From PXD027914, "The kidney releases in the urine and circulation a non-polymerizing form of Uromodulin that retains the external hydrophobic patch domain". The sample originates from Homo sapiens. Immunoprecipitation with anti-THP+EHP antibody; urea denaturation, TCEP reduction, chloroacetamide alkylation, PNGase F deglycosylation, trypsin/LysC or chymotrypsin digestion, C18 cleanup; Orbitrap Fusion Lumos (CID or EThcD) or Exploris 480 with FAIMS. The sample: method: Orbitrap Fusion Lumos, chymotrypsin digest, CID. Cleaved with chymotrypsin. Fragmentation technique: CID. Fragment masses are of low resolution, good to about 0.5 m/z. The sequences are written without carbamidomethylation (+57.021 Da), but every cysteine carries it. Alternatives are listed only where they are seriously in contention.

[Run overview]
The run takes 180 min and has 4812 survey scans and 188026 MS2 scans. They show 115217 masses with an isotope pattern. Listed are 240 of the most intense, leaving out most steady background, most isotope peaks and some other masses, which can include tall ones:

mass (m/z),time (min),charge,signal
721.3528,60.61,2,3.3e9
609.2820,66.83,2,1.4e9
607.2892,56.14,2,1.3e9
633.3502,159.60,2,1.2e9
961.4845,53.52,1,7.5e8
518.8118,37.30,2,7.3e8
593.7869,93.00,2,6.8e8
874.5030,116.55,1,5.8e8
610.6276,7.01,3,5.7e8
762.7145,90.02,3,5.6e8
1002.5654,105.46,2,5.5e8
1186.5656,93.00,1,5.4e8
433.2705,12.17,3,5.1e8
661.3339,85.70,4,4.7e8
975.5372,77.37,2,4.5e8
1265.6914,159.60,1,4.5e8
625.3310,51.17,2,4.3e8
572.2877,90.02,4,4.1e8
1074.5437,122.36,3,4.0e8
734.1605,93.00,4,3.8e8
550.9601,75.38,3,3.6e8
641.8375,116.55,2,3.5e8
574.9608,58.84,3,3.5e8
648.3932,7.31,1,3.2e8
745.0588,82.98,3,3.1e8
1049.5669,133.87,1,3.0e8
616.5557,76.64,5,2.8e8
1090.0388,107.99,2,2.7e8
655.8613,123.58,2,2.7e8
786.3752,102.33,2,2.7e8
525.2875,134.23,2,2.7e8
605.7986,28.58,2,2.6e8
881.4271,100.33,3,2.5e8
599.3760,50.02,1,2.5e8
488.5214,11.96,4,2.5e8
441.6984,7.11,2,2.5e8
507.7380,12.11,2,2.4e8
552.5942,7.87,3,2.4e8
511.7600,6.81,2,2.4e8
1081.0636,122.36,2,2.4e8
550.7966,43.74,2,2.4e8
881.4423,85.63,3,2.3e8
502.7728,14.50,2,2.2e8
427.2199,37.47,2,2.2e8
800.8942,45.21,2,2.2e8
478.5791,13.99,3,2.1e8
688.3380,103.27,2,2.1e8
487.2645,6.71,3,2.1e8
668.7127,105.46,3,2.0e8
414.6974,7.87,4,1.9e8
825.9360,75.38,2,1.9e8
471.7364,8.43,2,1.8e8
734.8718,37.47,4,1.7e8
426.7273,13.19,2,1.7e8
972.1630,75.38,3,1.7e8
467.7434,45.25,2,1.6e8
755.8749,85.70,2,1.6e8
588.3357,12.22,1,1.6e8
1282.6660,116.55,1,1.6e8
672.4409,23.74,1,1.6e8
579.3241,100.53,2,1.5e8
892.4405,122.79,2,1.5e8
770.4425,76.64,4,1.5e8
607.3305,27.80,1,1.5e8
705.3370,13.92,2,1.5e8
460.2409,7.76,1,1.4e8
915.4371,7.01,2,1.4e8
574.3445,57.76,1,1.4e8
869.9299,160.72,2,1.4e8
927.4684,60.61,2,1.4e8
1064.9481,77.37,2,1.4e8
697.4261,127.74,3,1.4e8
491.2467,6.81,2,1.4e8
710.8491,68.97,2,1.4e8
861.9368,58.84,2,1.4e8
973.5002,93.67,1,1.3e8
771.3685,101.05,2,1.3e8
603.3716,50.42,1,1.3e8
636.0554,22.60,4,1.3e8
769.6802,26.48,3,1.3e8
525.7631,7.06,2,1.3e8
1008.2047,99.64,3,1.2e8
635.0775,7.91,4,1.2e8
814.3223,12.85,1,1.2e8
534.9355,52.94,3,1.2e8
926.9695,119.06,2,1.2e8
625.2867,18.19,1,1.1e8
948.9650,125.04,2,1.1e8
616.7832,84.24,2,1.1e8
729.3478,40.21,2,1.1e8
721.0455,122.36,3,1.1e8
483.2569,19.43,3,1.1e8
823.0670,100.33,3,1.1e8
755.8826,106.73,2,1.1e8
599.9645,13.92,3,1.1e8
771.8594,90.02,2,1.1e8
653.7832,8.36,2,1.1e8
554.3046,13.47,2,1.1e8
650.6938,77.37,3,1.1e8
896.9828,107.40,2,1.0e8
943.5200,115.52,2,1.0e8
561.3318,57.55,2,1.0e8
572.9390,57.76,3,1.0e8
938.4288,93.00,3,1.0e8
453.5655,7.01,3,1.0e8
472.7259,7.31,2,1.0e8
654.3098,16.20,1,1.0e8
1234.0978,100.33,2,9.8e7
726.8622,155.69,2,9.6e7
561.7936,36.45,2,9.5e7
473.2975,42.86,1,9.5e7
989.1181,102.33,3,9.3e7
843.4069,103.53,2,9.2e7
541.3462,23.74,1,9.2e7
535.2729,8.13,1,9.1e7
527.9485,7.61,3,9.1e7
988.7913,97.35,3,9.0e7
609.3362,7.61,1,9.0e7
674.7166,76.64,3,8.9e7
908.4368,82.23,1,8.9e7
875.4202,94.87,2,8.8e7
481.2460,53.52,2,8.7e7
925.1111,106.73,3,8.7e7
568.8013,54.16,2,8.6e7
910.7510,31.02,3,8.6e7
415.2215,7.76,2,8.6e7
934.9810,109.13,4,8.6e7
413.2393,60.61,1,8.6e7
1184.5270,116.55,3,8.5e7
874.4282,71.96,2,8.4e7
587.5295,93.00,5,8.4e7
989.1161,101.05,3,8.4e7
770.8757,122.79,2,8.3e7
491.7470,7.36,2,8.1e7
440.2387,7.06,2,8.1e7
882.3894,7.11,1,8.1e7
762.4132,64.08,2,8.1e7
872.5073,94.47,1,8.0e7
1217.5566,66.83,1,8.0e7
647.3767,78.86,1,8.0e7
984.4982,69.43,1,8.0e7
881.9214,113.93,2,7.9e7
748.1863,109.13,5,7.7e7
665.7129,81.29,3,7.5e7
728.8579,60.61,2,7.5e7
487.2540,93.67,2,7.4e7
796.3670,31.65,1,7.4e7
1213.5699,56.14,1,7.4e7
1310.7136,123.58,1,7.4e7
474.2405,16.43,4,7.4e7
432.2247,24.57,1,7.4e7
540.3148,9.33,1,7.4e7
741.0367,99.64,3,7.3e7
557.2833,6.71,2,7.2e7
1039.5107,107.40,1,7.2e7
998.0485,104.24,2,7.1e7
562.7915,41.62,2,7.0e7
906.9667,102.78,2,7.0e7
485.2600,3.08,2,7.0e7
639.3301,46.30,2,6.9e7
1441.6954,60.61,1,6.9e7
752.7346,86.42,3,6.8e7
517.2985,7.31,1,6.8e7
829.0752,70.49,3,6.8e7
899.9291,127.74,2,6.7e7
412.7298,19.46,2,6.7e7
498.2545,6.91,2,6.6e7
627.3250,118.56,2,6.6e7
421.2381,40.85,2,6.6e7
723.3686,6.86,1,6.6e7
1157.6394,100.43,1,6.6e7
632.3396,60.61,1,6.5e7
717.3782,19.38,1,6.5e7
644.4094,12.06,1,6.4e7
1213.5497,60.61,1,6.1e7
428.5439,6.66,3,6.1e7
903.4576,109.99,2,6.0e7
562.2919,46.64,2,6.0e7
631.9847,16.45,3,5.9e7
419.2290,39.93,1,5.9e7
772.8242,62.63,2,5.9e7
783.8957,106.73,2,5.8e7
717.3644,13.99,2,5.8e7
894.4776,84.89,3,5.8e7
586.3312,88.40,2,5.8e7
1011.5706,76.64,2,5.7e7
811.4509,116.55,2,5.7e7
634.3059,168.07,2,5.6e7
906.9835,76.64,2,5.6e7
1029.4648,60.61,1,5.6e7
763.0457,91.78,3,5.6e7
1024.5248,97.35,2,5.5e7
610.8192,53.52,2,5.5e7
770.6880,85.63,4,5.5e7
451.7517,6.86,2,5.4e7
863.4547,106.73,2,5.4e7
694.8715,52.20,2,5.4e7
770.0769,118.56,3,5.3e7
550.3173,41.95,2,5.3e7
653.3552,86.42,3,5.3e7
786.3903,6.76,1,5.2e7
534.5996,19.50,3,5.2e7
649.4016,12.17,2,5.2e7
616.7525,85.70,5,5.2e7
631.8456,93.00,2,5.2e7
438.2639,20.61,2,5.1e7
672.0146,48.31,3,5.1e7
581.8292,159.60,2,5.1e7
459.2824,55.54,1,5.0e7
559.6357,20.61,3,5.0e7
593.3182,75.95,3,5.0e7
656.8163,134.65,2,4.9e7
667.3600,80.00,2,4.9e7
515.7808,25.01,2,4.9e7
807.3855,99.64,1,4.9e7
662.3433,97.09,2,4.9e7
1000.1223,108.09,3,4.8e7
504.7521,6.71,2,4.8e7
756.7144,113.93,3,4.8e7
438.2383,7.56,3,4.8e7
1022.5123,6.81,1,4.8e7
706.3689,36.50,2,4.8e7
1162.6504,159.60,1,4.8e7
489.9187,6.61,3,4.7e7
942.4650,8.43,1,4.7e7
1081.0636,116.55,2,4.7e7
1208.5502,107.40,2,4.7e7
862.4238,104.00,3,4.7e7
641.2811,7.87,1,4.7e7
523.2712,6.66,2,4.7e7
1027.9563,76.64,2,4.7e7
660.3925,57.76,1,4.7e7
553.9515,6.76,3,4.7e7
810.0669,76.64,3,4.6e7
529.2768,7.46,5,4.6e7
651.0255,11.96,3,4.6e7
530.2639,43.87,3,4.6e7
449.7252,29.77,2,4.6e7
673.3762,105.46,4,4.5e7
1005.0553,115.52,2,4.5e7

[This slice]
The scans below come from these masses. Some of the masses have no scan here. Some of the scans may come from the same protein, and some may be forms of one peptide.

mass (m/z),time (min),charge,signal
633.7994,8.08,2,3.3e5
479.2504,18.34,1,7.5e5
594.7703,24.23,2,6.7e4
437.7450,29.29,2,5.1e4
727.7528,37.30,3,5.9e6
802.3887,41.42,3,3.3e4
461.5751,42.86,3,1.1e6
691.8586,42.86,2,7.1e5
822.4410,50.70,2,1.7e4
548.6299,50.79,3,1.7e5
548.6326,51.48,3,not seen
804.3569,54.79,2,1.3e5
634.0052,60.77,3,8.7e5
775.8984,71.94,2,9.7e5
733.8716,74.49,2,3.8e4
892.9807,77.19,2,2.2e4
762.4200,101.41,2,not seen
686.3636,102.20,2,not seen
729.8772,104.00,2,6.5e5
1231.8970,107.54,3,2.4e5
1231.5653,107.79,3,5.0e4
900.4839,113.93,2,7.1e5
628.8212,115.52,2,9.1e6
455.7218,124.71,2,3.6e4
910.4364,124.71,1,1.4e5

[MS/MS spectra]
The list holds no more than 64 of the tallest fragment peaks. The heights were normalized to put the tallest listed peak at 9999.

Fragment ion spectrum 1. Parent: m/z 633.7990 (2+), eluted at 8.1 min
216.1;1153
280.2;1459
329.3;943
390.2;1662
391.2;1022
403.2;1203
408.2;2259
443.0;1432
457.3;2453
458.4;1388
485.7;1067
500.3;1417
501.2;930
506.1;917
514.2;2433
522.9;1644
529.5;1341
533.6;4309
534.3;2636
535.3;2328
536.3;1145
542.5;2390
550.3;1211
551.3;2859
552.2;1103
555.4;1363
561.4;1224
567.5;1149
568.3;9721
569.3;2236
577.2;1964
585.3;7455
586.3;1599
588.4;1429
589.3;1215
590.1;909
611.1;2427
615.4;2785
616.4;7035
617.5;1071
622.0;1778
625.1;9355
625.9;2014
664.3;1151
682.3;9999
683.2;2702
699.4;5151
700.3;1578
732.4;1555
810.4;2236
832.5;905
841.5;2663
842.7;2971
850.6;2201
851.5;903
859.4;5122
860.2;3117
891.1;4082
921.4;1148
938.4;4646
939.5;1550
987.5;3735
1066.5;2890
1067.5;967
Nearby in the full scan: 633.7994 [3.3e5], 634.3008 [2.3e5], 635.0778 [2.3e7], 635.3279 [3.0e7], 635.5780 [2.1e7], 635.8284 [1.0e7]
Call: ISKQQNCQGGF
ID confidence: 99%
Source protein: Alpha-2-macroglobulin (A2M, Q7SIH1, Bos taurus), a common contaminant
Explained peaks:
280.2  y_3
329.3  b_3
390.2  y_4-H2O
408.2  y_4
457.3  b_4
533.6  y_9++
568.3  y_5
569.3  y_5 M+1
585.3  b_5
586.3  b_5 M+1
625.1  precursor-H2O++
682.3  y_6
683.2  y_6 M+1
699.4  b_6
700.3  b_6 M+1
810.4  y_7
841.5  b_7-H2O
859.4  b_7
921.4  y_8-NH3
938.4  y_8
939.5  y_8 M+1
987.5  b_8
1066.5  y_9
1067.5  y_9 M+1

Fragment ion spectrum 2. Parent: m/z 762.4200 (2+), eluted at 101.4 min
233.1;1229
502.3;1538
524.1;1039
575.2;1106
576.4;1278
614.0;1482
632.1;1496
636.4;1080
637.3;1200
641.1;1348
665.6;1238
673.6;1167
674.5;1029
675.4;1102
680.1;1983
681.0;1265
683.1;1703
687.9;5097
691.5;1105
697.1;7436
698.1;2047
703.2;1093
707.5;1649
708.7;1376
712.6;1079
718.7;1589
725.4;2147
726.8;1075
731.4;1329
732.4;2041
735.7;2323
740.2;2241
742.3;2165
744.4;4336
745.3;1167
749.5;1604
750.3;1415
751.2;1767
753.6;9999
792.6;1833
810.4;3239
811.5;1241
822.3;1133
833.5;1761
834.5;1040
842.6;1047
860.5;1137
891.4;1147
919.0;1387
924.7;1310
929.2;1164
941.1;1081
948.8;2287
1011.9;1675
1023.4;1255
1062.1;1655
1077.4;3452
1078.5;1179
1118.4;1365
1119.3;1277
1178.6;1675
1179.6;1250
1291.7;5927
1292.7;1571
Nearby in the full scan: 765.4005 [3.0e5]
Call: IYLDKVTN[+0.9840]ETLTL
ID confidence: 90%
Source protein: Alpha-2-macroglobulin (A2M, Q7SIH1, Bos taurus), a common contaminant
Explained peaks:
233.1  y_2
576.4  y_5
697.1  b_12++ or y_12-H2O++
732.4  b_6
753.6  precursor-H2O++
792.6  y_7
833.5  b_7
834.5  b_7 M+1
891.4  y_8
1077.4  b_9
1078.5  b_9 M+1
1178.6  b_10
1179.6  b_10 M+1
1291.7  b_11
1292.7  b_11 M+1

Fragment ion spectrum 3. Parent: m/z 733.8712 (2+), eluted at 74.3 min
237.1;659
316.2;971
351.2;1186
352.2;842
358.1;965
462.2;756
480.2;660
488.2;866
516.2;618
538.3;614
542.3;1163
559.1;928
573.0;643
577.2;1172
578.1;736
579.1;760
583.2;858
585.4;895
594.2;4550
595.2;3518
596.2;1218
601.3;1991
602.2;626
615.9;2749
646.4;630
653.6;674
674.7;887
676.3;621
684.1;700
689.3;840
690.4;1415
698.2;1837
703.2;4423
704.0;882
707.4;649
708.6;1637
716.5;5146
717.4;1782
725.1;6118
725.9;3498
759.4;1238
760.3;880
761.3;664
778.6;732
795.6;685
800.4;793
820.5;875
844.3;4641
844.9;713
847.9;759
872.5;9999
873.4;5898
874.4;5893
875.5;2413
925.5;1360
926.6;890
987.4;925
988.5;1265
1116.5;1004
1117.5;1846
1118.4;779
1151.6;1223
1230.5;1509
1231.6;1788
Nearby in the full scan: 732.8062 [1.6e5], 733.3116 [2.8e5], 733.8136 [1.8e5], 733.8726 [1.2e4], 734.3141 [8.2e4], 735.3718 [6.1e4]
Call: GCLVKGYFPEPVT
ID confidence: 45%
Explained peaks:
316.2  y_3
542.3  y_5
689.3  y_6
725.1  precursor-H2O++
778.6  b_7
925.5  b_8
926.6  b_8 M+1
1151.6  b_10
1230.5  b_11-H2O
1231.6  b_11-NH3 or y_11-H2O

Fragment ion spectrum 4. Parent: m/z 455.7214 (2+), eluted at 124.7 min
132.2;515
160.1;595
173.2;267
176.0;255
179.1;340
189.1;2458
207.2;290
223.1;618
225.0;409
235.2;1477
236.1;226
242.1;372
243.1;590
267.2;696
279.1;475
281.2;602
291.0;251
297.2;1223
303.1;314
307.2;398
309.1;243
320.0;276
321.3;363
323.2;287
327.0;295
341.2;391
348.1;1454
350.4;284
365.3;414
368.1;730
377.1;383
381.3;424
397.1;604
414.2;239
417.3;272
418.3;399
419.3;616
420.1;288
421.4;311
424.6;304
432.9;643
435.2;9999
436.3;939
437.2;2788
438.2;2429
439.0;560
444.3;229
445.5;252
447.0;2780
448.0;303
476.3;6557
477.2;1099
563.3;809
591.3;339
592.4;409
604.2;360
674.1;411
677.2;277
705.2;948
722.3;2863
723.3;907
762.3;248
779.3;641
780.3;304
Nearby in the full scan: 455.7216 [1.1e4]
Call: SFLQDMGL
ID confidence: 95%
Source protein: Alpha-2-macroglobulin (A2M, Q7SIH1, Bos taurus), a common contaminant
Explained peaks:
132.2  y_1
189.1  y_2
207.2  a_2
235.2  b_2
348.1  b_3
435.2  y_4
436.3  y_4 M+1
447.0  precursor-H2O++
476.3  b_4
477.2  b_4 M+1
563.3  y_5
591.3  b_5
722.3  b_6
723.3  b_6 M+1
762.3  b_7-NH3
779.3  b_7
780.3  b_7 M+1

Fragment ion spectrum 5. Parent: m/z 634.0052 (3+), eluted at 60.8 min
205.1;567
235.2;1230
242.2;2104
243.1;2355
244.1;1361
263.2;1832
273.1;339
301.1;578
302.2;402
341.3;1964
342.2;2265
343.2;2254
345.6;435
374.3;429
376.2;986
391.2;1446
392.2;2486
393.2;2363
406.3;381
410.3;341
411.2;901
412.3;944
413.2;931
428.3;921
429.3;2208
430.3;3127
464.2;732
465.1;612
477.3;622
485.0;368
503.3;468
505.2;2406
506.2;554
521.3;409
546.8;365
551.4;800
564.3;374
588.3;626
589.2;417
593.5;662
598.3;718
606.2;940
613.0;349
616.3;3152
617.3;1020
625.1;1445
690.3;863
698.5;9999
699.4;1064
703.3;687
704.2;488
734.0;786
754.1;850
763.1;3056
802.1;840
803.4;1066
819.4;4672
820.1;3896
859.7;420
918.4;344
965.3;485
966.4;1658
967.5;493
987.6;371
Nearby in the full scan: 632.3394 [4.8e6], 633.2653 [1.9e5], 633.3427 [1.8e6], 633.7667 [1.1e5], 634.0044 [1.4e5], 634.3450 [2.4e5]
Call: VYLEPLPRELPCGKTQ
ID confidence: 99%
Source protein: Alpha-2-macroglobulin (A2M, Q7SIH1, Bos taurus), a common contaminant
Explained peaks:
235.2  a_2
263.2  b_2
376.2  y_3 or b_3
485.0  b_8++
505.2  b_4
506.2  b_4 M+1
593.5  y_10++
606.2  b_10++
690.3  y_6
698.5  y_12++
754.1  b_13-H2O++ or y_13-H2O++
763.1  y_13++ or b_13++
803.4  y_7
819.4  y_14++

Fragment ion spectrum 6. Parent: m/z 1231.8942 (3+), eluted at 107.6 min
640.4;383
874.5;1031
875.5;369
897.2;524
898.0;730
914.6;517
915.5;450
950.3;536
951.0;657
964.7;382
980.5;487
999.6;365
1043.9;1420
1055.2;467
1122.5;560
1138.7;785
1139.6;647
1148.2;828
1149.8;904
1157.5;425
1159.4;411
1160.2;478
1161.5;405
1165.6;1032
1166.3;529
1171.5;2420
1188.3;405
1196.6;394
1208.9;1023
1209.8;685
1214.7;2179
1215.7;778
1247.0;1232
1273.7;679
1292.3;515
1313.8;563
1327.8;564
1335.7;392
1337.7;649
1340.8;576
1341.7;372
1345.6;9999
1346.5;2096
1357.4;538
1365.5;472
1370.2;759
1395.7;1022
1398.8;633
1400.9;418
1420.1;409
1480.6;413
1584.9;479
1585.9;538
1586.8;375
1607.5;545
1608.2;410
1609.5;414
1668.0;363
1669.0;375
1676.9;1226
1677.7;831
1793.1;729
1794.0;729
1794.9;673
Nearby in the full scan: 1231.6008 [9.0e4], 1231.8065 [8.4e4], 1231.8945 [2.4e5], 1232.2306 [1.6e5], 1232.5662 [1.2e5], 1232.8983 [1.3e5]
Call: NLLPVKDLSSFPSSVNQQEEDNEDCISHDNVY with an M+1 precursor
ID confidence: 55%
Competing matches: NLLPVKDLSSFPSSVN[+0.9840]QQEEDNEDCISHDNVY (15%); NLLPVKDLSSFPSSVNQ[+0.9840]QEEDNEDCISHDNVY (10%)
Source protein: Alpha-2-macroglobulin (A2M, Q7SIH1, Bos taurus), a common contaminant
Explained peaks (top candidate):
980.5  b_9
1122.5  y_9
1148.2  y_19++
1165.6  b_31-H2O+++ or b_31-NH3+++
1171.5  b_31+++
1196.6  b_11-H2O
1214.7  b_11
1215.7  b_11 M+1
1313.8  y_22++
1365.5  y_11
1398.8  b_13
1480.6  y_12
1584.9  b_15
1585.9  b_15 M+1
1676.9  y_29++

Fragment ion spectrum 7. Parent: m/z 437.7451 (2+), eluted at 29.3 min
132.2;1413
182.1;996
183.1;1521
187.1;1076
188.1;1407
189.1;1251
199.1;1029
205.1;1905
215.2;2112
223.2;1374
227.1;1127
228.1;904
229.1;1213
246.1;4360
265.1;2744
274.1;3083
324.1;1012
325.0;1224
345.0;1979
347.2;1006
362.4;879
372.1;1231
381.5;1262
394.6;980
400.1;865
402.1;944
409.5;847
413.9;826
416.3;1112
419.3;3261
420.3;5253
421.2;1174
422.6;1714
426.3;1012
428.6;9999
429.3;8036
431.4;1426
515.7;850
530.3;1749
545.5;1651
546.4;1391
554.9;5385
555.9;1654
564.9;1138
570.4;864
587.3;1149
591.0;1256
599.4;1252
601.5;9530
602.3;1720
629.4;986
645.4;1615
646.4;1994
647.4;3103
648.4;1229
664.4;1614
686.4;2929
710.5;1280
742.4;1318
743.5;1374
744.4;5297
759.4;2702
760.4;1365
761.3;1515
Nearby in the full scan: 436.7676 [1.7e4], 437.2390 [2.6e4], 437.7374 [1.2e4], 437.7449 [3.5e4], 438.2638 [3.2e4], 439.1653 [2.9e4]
Call: CLANKVGL
ID confidence: 99%
Source protein: Alpha-2-macroglobulin (A2M, Q7SIH1, Bos taurus), a common contaminant
Explained peaks:
132.2  y_1
246.1  a_2
274.1  b_2
416.3  y_4
428.6  precursor-H2O++
530.3  y_5
587.3  b_5
601.5  y_6
602.3  y_6 M+1
686.4  b_6
743.5  b_7

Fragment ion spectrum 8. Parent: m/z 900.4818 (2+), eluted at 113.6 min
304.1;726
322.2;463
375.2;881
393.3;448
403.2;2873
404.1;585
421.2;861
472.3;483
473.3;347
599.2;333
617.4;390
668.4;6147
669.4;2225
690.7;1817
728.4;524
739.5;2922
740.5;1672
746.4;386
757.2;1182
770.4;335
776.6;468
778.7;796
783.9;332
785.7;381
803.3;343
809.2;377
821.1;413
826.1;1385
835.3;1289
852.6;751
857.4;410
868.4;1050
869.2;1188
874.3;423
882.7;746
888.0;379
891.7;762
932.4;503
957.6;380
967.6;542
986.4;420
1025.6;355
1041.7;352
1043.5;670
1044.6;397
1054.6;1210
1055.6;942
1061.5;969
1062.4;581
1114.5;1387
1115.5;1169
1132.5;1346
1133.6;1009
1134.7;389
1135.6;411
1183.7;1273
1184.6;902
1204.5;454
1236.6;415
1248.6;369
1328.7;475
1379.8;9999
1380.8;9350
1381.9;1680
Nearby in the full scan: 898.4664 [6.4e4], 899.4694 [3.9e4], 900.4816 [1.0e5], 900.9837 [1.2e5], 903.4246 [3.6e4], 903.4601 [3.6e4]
Call: SM[+15.9949]SVPVESDIAPVARLL
ID confidence: 99%
Source protein: Alpha-2-macroglobulin (A2M, Q7SIH1, Bos taurus), a common contaminant
Explained peaks:
304.1  b_3-H2O
322.2  b_3
393.3  a_4
403.2  b_4-H2O
421.2  b_4
472.3  y_4
599.2  b_6-H2O
617.4  b_6
668.4  y_6
669.4  y_6 M+1
690.7  y_13++
728.4  b_7-H2O
739.5  y_7
740.5  y_7 M+1
746.4  b_7
852.6  y_8
967.6  y_9
1043.5  b_10-H2O
1044.6  b_10-H2O M+1
1054.6  y_10
1055.6  y_10 M+1
1061.5  b_10
1062.4  b_10 M+1
1114.5  b_11-H2O
1115.5  b_11-H2O M+1
1132.5  b_11
1133.6  b_11 M+1
1183.7  y_11
1184.6  y_11 M+1
1328.7  b_13
1379.8  y_13
1380.8  y_13 M+1

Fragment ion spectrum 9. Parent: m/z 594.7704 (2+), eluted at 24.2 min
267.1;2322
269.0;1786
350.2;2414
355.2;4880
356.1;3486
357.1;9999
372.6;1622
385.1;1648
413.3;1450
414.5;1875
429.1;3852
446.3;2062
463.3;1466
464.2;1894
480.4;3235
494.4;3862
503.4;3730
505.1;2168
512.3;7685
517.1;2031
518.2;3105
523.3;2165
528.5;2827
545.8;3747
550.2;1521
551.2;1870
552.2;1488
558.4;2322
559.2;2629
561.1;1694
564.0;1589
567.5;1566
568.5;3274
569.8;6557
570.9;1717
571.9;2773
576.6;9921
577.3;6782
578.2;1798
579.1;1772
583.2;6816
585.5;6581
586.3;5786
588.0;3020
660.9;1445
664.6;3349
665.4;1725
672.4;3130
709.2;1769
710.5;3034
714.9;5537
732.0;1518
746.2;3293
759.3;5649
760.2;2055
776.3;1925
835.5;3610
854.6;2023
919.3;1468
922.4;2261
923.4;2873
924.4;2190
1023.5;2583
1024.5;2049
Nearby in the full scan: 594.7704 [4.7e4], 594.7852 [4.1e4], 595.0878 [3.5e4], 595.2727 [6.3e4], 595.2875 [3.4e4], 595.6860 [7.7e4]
Call: KHFDGSYSTF
ID confidence: 99%
Source protein: Alpha-2-macroglobulin (A2M, Q7SIH1, Bos taurus), a common contaminant
Explained peaks:
267.1  y_2
413.3  b_3
517.1  y_4
528.5  b_4
567.5  b_5-H2O
672.4  b_6
776.3  y_7
835.5  b_7
922.4  b_8
923.4  y_8
1023.5  b_9
1024.5  b_9 M+1

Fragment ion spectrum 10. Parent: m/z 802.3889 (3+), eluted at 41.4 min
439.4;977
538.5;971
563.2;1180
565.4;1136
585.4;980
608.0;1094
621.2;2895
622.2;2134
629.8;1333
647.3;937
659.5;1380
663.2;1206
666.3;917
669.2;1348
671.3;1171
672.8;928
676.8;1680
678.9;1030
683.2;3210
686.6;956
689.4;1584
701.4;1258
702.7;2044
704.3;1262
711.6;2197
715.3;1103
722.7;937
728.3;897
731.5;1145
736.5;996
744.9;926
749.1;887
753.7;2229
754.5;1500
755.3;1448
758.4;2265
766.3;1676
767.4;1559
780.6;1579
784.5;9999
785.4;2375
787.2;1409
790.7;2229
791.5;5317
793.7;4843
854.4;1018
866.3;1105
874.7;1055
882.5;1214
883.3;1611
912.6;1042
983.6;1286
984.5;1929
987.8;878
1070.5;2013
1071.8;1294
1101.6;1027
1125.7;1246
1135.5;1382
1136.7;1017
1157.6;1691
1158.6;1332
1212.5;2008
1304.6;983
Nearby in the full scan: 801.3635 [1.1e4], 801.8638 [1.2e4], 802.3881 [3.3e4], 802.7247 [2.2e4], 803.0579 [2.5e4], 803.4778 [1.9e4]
Call: ISKQQNCQGGFSSTQDTVVALH
ID confidence: 99%
Source protein: Alpha-2-macroglobulin (A2M, Q7SIH1, Bos taurus), a common contaminant
Explained peaks:
439.4  y_4
538.5  y_5
585.4  b_5
736.5  y_7-H2O
882.5  y_8
983.6  y_9
1070.5  y_10
1101.6  b_10
1125.7  b_21++
1157.6  y_11
1158.6  y_11 M+1
1304.6  y_12

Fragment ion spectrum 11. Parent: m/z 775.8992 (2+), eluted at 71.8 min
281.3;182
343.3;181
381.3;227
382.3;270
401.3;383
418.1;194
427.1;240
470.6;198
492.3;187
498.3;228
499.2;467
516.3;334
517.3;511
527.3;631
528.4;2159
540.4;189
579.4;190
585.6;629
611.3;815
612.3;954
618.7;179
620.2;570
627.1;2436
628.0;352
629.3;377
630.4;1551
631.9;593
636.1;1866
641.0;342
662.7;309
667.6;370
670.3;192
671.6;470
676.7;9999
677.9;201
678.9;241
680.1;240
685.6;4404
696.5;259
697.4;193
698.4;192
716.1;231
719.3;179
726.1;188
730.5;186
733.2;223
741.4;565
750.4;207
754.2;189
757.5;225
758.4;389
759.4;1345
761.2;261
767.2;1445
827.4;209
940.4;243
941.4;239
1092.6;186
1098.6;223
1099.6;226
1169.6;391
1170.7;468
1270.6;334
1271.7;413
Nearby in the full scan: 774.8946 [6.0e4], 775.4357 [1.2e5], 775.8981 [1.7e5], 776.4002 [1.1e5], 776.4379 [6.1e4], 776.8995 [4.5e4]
Call: LMRPEAELSAATVY
ID confidence: 99%
Source protein: Alpha-2-macroglobulin (A2M, Q7SIH1, Bos taurus), a common contaminant
Explained peaks:
382.3  y_3
401.3  b_3
498.3  b_4
611.3  y_6
627.1  b_5 or b_12-H2O++
636.1  b_12++
676.7  b_13-H2O++
685.6  b_13++
767.2  precursor-H2O++
827.4  b_7
940.4  b_8
1098.6  b_10
1169.6  b_11
1270.6  b_12

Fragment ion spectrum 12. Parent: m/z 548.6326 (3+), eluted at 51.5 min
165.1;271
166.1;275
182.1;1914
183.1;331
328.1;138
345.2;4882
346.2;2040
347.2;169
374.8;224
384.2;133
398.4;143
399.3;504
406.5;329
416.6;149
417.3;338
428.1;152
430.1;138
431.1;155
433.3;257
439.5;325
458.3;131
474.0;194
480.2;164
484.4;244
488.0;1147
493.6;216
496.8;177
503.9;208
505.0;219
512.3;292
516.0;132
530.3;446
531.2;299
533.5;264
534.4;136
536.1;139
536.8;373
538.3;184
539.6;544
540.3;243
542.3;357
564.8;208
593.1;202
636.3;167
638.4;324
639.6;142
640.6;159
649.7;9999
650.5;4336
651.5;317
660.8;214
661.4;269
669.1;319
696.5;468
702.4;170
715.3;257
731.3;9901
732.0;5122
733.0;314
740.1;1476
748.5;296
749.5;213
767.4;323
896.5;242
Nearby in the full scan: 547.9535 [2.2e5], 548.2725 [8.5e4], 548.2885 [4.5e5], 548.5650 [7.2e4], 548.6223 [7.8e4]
Call: KLPPNVVEESARASF
ID confidence: 99%
Source protein: Alpha-2-macroglobulin (A2M, Q7SIH1, Bos taurus), a common contaminant
Explained peaks:
166.1  y_1
374.8  b_7++
439.5  b_8++
488.0  b_14-H2O+++ or b_14-NH3+++
503.9  b_9++
638.4  y_6
649.7  b_6
696.5  b_13++
740.1  b_14++
748.5  b_7
767.4  y_7
896.5  y_8

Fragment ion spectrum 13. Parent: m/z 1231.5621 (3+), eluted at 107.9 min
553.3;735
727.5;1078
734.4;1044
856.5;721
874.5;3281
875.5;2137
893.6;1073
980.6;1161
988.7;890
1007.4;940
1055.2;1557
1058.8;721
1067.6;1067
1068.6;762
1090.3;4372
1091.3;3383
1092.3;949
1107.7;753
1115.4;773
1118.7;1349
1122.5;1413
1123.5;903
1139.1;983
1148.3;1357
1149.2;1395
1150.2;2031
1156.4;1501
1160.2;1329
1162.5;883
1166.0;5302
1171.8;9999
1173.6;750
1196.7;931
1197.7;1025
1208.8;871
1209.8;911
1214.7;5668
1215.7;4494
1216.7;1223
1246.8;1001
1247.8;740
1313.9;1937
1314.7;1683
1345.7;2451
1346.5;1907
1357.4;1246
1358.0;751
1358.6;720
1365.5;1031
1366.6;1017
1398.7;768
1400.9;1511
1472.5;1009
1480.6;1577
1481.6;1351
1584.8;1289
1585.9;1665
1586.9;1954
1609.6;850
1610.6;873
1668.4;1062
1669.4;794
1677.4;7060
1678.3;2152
Call: NLLPVKDLSSFPSSVNQQEEDNEDCISHDNVY
ID confidence: 90%
Source protein: Alpha-2-macroglobulin (A2M, Q7SIH1, Bos taurus), a common contaminant
Explained peaks:
734.4  y_6
893.6  b_8
980.6  b_9
1007.4  y_8
1055.2  y_17++
1067.6  b_10
1068.6  b_10 M+1
1122.5  y_9
1123.5  y_9 M+1
1139.1  y_19-H2O++
1148.3  y_19++
1196.7  b_11-H2O
1197.7  b_11-NH3
1214.7  b_11
1215.7  b_11 M+1
1313.9  y_22++
1357.4  y_23++
1365.5  y_11
1366.6  y_11 M+1
1398.7  b_13
1400.9  y_24++
1480.6  y_12
1481.6  y_12 M+1
1584.8  b_15
1609.6  y_13
1610.6  y_13 M+1

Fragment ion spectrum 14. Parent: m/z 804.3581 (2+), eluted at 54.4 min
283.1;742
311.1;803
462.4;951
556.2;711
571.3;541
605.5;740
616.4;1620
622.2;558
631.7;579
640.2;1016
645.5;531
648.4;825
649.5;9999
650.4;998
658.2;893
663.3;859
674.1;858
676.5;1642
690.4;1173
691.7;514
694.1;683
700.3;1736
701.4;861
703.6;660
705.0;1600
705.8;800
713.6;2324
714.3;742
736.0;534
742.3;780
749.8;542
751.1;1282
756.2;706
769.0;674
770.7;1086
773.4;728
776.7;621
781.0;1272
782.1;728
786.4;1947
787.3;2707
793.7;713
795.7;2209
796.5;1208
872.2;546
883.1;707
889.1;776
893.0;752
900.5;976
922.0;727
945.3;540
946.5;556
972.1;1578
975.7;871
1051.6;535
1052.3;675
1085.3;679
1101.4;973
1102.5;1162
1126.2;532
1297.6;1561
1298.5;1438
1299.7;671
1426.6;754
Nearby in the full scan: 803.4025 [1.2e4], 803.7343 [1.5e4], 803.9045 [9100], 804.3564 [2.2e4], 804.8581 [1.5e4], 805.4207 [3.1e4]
Call: YFPVSNTNEKDMY
ID confidence: 99%
Source protein: Alpha-2-macroglobulin (A2M, Q7SIH1, Bos taurus), a common contaminant
Explained peaks:
283.1  a_2
311.1  b_2
556.2  y_4
648.4  b_11++
649.5  y_11++
690.4  b_6-H2O
900.5  y_7
1052.3  b_9
1101.4  y_9
1297.6  y_11
1298.5  y_11 M+1

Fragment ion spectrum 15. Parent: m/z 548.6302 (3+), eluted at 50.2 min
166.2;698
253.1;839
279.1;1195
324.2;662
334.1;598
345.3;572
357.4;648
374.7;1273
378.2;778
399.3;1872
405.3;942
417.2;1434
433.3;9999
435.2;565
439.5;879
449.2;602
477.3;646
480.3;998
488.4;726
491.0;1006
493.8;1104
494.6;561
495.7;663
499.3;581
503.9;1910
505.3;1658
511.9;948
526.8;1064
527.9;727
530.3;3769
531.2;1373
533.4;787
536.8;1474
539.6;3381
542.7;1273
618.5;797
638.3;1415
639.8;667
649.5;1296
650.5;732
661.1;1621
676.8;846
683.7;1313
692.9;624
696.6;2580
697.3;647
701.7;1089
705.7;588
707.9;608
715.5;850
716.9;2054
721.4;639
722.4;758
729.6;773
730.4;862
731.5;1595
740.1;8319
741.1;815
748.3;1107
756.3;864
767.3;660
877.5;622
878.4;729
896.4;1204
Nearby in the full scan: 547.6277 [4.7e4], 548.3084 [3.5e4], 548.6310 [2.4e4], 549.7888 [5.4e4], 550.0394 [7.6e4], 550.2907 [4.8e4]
The same precursor as scan 12. The peaks in common include scan 12's b_8++, b_9++, b_13++, b_14++, y_1, y_6, y_7 and y_8.
Call: KLPPNVVEESARASF
ID confidence: 99%
Source protein: Alpha-2-macroglobulin (A2M, Q7SIH1, Bos taurus), a common contaminant
Explained peaks:
166.2  y_1
253.1  y_2
324.2  y_3
374.7  b_7++
439.5  b_8++
480.3  y_4
493.8  b_14+++
503.9  b_9++
542.7  precursor-H2O+++
638.3  y_6
649.5  b_6
650.5  b_6 M+1
661.1  b_12++
696.6  b_13++
740.1  b_14++
748.3  b_7
767.3  y_7
877.5  b_8
896.4  y_8

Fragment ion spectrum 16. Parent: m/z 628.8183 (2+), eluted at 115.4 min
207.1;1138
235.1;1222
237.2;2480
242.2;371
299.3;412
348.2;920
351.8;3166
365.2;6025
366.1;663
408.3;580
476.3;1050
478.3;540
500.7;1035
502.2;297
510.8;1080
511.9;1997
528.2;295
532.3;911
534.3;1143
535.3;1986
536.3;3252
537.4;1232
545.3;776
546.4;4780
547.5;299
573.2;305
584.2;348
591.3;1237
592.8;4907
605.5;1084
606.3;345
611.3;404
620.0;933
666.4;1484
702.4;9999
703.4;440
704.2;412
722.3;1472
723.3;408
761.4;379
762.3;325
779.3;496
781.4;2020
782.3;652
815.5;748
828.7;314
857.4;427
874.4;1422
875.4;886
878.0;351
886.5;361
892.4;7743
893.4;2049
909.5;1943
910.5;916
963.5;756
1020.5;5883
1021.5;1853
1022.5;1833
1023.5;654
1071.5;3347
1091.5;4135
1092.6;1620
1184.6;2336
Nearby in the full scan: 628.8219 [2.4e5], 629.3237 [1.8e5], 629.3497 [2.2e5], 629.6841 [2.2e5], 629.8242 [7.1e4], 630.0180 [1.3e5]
Compared with scan 4, the neutral mass is about 346.19 Da heavier. The peaks in common include scan 4's b_2, b_3, b_4, b_5, b_6 and b_7. Moved by the same mass: that scan's y_1 to 478.3 (y_4 here), y_2 to 535.3 (y_5 here), y_4 to 781.4 (y_7 here), y_5 to 909.5 (y_8 here).
Call: SFLQDMGLKAF
ID confidence: 90%
Source protein: Alpha-2-macroglobulin (A2M, Q7SIH1, Bos taurus), a common contaminant
Explained peaks:
207.1  a_2
235.1  b_2
237.2  y_2
348.2  b_3
365.2  y_3
366.1  y_3 M+1
476.3  b_4
478.3  y_4
510.8  b_9++
511.9  y_9++
535.3  y_5
546.4  b_10++
573.2  b_5-H2O
591.3  b_5
620.0  precursor-H2O++
666.4  y_6
722.3  b_6
723.3  b_6 M+1
761.4  b_7-H2O
779.3  b_7
781.4  y_7
782.3  y_7 M+1
874.4  b_8-H2O
892.4  b_8
893.4  b_8 M+1
909.5  y_8
910.5  y_8 M+1
1020.5  b_9
1021.5  b_9 M+1
1022.5  y_9
1023.5  y_9 M+1
1091.5  b_10
1092.6  b_10 M+1

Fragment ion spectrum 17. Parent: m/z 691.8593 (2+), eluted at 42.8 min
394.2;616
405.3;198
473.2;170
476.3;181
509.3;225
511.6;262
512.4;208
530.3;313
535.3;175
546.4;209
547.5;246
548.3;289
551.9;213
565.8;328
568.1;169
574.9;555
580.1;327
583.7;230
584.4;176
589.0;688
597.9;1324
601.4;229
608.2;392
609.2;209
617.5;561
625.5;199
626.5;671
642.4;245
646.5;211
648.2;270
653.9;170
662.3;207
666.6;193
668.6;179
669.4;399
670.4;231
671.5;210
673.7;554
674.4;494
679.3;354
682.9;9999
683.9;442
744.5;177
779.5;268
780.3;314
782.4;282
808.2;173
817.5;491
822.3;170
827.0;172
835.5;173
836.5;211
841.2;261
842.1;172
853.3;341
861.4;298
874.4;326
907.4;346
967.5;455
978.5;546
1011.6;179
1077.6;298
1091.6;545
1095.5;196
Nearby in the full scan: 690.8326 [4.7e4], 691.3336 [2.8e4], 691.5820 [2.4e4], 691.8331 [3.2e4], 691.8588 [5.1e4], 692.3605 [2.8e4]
Against scan 7, the neutral mass is about 508.23 Da heavier. Shared peaks include scan 7's y_5 and y_6. Shifted by that mass: that scan's b_2 to 782.4 (b_6 here).
Call: EIEHCLANKVGL
ID confidence: 99%
Source protein: Alpha-2-macroglobulin (A2M, Q7SIH1, Bos taurus), a common contaminant
Explained peaks:
509.3  b_4
512.4  y_5-H2O
530.3  y_5
597.9  b_10++
601.4  y_6
669.4  b_5
670.4  b_5 M+1
682.9  precursor-H2O++
782.4  b_6
853.3  b_7
874.4  y_8
967.5  b_8
1077.6  b_9-H2O

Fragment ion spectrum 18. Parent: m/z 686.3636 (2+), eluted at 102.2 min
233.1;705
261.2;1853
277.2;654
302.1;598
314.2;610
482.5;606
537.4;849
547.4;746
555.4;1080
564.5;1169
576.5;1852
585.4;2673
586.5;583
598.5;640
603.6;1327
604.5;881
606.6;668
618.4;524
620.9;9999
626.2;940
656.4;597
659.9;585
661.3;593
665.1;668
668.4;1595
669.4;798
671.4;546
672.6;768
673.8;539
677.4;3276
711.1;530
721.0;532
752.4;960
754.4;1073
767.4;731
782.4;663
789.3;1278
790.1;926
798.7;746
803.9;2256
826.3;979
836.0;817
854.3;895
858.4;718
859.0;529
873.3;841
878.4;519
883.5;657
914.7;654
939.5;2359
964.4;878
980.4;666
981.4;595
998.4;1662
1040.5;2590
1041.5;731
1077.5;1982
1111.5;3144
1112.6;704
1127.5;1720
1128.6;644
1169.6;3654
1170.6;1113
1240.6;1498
Call: IFIDEAHITEAL
ID confidence: 99%
Source protein: Alpha-2-macroglobulin (A2M, Q7SIH1, Bos taurus), a common contaminant
Explained peaks:
233.1  a_2
261.2  b_2
314.2  y_3-H2O
585.4  b_10++
618.4  b_5
620.9  b_11++ or y_11-H2O++
671.4  b_6-H2O
677.4  precursor-H2O++
754.4  y_7
826.3  b_7
883.5  y_8
939.5  b_8
980.4  y_9-H2O
998.4  y_9
1040.5  b_9
1041.5  b_9 M+1
1111.5  y_10
1112.6  y_10 M+1
1169.6  b_10
1170.6  b_10 M+1
1240.6  b_11

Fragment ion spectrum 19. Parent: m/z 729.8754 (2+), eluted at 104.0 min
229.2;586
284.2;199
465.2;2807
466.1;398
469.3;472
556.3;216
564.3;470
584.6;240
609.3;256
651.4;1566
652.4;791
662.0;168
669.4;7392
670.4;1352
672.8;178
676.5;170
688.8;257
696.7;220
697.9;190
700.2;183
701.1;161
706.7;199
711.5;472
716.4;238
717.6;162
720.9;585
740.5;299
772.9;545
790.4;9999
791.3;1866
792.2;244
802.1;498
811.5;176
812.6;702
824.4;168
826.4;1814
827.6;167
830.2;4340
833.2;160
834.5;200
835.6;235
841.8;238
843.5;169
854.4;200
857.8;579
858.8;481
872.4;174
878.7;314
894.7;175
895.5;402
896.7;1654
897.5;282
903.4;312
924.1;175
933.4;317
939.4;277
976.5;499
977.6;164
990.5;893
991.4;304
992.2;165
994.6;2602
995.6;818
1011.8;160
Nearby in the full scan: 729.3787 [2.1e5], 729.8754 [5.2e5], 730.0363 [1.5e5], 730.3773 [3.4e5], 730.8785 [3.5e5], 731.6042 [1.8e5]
Call: LQQVSLPEVPGEY
ID confidence: 90%
Source protein: Alpha-2-macroglobulin (A2M, Q7SIH1, Bos taurus), a common contaminant
Explained peaks:
465.2  y_4
466.1  y_4 M+1
469.3  b_4
556.3  b_5
564.3  y_5
651.4  b_6-H2O
669.4  b_6
670.4  b_6 M+1
720.9  precursor-H2O++
790.4  y_7
791.3  y_7 M+1
895.5  b_8
903.4  y_8
976.5  b_9-H2O
990.5  y_9
991.4  y_9 M+1
994.6  b_9
995.6  b_9 M+1

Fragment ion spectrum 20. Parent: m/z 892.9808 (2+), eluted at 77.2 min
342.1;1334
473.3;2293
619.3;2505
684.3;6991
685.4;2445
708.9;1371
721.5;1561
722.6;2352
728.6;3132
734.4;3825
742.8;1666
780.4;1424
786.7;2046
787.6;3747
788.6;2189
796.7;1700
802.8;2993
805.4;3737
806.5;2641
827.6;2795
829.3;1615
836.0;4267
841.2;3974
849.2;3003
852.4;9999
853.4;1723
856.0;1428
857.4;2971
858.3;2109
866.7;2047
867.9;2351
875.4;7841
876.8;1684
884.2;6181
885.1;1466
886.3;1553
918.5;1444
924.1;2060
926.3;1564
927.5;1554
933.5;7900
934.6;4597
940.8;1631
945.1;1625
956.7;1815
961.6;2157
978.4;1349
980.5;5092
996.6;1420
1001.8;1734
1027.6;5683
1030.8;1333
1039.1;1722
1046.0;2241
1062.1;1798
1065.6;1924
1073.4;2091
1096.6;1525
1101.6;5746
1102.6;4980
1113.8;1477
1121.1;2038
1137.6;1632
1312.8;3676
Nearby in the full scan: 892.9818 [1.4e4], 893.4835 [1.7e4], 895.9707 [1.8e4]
Call: VILAHVTAQPAPNPEDL
ID confidence: 99%
Source protein: Alpha-2-macroglobulin (A2M, Q7SIH1, Bos taurus), a common contaminant
Explained peaks:
473.3  y_4
684.3  y_6
685.4  y_6 M+1
734.4  b_7
805.4  b_8
852.4  y_8
853.4  y_8 M+1
884.2  precursor-H2O++
933.5  b_9
934.6  b_9 M+1
980.5  y_9
1101.6  b_11
1102.6  b_11 M+1
1312.8  b_13

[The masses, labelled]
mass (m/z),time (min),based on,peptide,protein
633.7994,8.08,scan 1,ISKQQNCQGGF,"A2M of Bos taurus, a contaminant"
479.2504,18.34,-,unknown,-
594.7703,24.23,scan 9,KHFDGSYSTF,"A2M of Bos taurus, a contaminant"
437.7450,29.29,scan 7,CLANKVGL,"A2M of Bos taurus, a contaminant"
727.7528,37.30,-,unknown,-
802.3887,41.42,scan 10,ISKQQNCQGGFSSTQDTVVALH,"A2M of Bos taurus, a contaminant"
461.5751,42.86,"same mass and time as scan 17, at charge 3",EIEHCLANKVGL,"A2M of Bos taurus, a contaminant"
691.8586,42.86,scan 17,EIEHCLANKVGL,"A2M of Bos taurus, a contaminant"
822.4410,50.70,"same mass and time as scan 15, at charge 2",KLPPNVVEESARASF,"A2M of Bos taurus, a contaminant"
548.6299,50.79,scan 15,KLPPNVVEESARASF,"A2M of Bos taurus, a contaminant"
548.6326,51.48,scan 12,KLPPNVVEESARASF,"A2M of Bos taurus, a contaminant"
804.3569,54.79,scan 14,YFPVSNTNEKDMY,"A2M of Bos taurus, a contaminant"
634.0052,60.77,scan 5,VYLEPLPRELPCGKTQ,"A2M of Bos taurus, a contaminant"
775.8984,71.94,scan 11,LMRPEAELSAATVY,"A2M of Bos taurus, a contaminant"
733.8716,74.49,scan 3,GCLVKGYFPEPVT (only a guess),-
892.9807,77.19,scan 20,VILAHVTAQPAPNPEDL,"A2M of Bos taurus, a contaminant"
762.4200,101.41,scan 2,IYLDKVTN[+0.9840]ETLTL,"A2M of Bos taurus, a contaminant"
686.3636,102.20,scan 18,IFIDEAHITEAL,"A2M of Bos taurus, a contaminant"
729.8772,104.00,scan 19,LQQVSLPEVPGEY,"A2M of Bos taurus, a contaminant"
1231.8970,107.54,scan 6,NLLPVKDLSSFPSSVNQQEEDNEDCISHDNVY with an M+1 precursor (modification uncertain),"A2M of Bos taurus, a contaminant"
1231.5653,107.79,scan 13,NLLPVKDLSSFPSSVNQQEEDNEDCISHDNVY,"A2M of Bos taurus, a contaminant"
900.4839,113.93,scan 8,SM[+15.9949]SVPVESDIAPVARLL,"A2M of Bos taurus, a contaminant"
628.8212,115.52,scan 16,SFLQDMGLKAF,"A2M of Bos taurus, a contaminant"
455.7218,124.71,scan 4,SFLQDMGL,"A2M of Bos taurus, a contaminant"
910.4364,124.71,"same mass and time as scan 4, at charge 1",SFLQDMGL,"A2M of Bos taurus, a contaminant"

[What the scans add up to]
- Scans 1, 2, 4, 5, 6, 7, 8, 9, 10, 11, 12, 13, 14, 15, 16, 17, 18, 19 and 20: 17 peptides of Alpha-2-macroglobulin (A2M, Q7SIH1, Bos taurus), a common contaminant. These scans cover residues 459-474, 525-541, 559-570, 606-651, 657-680, 971-985, 1056-1065, 1093-1104, 1249-1265, 1275-1296, 1337-1349 and 1453-1465 of its 1510 residues.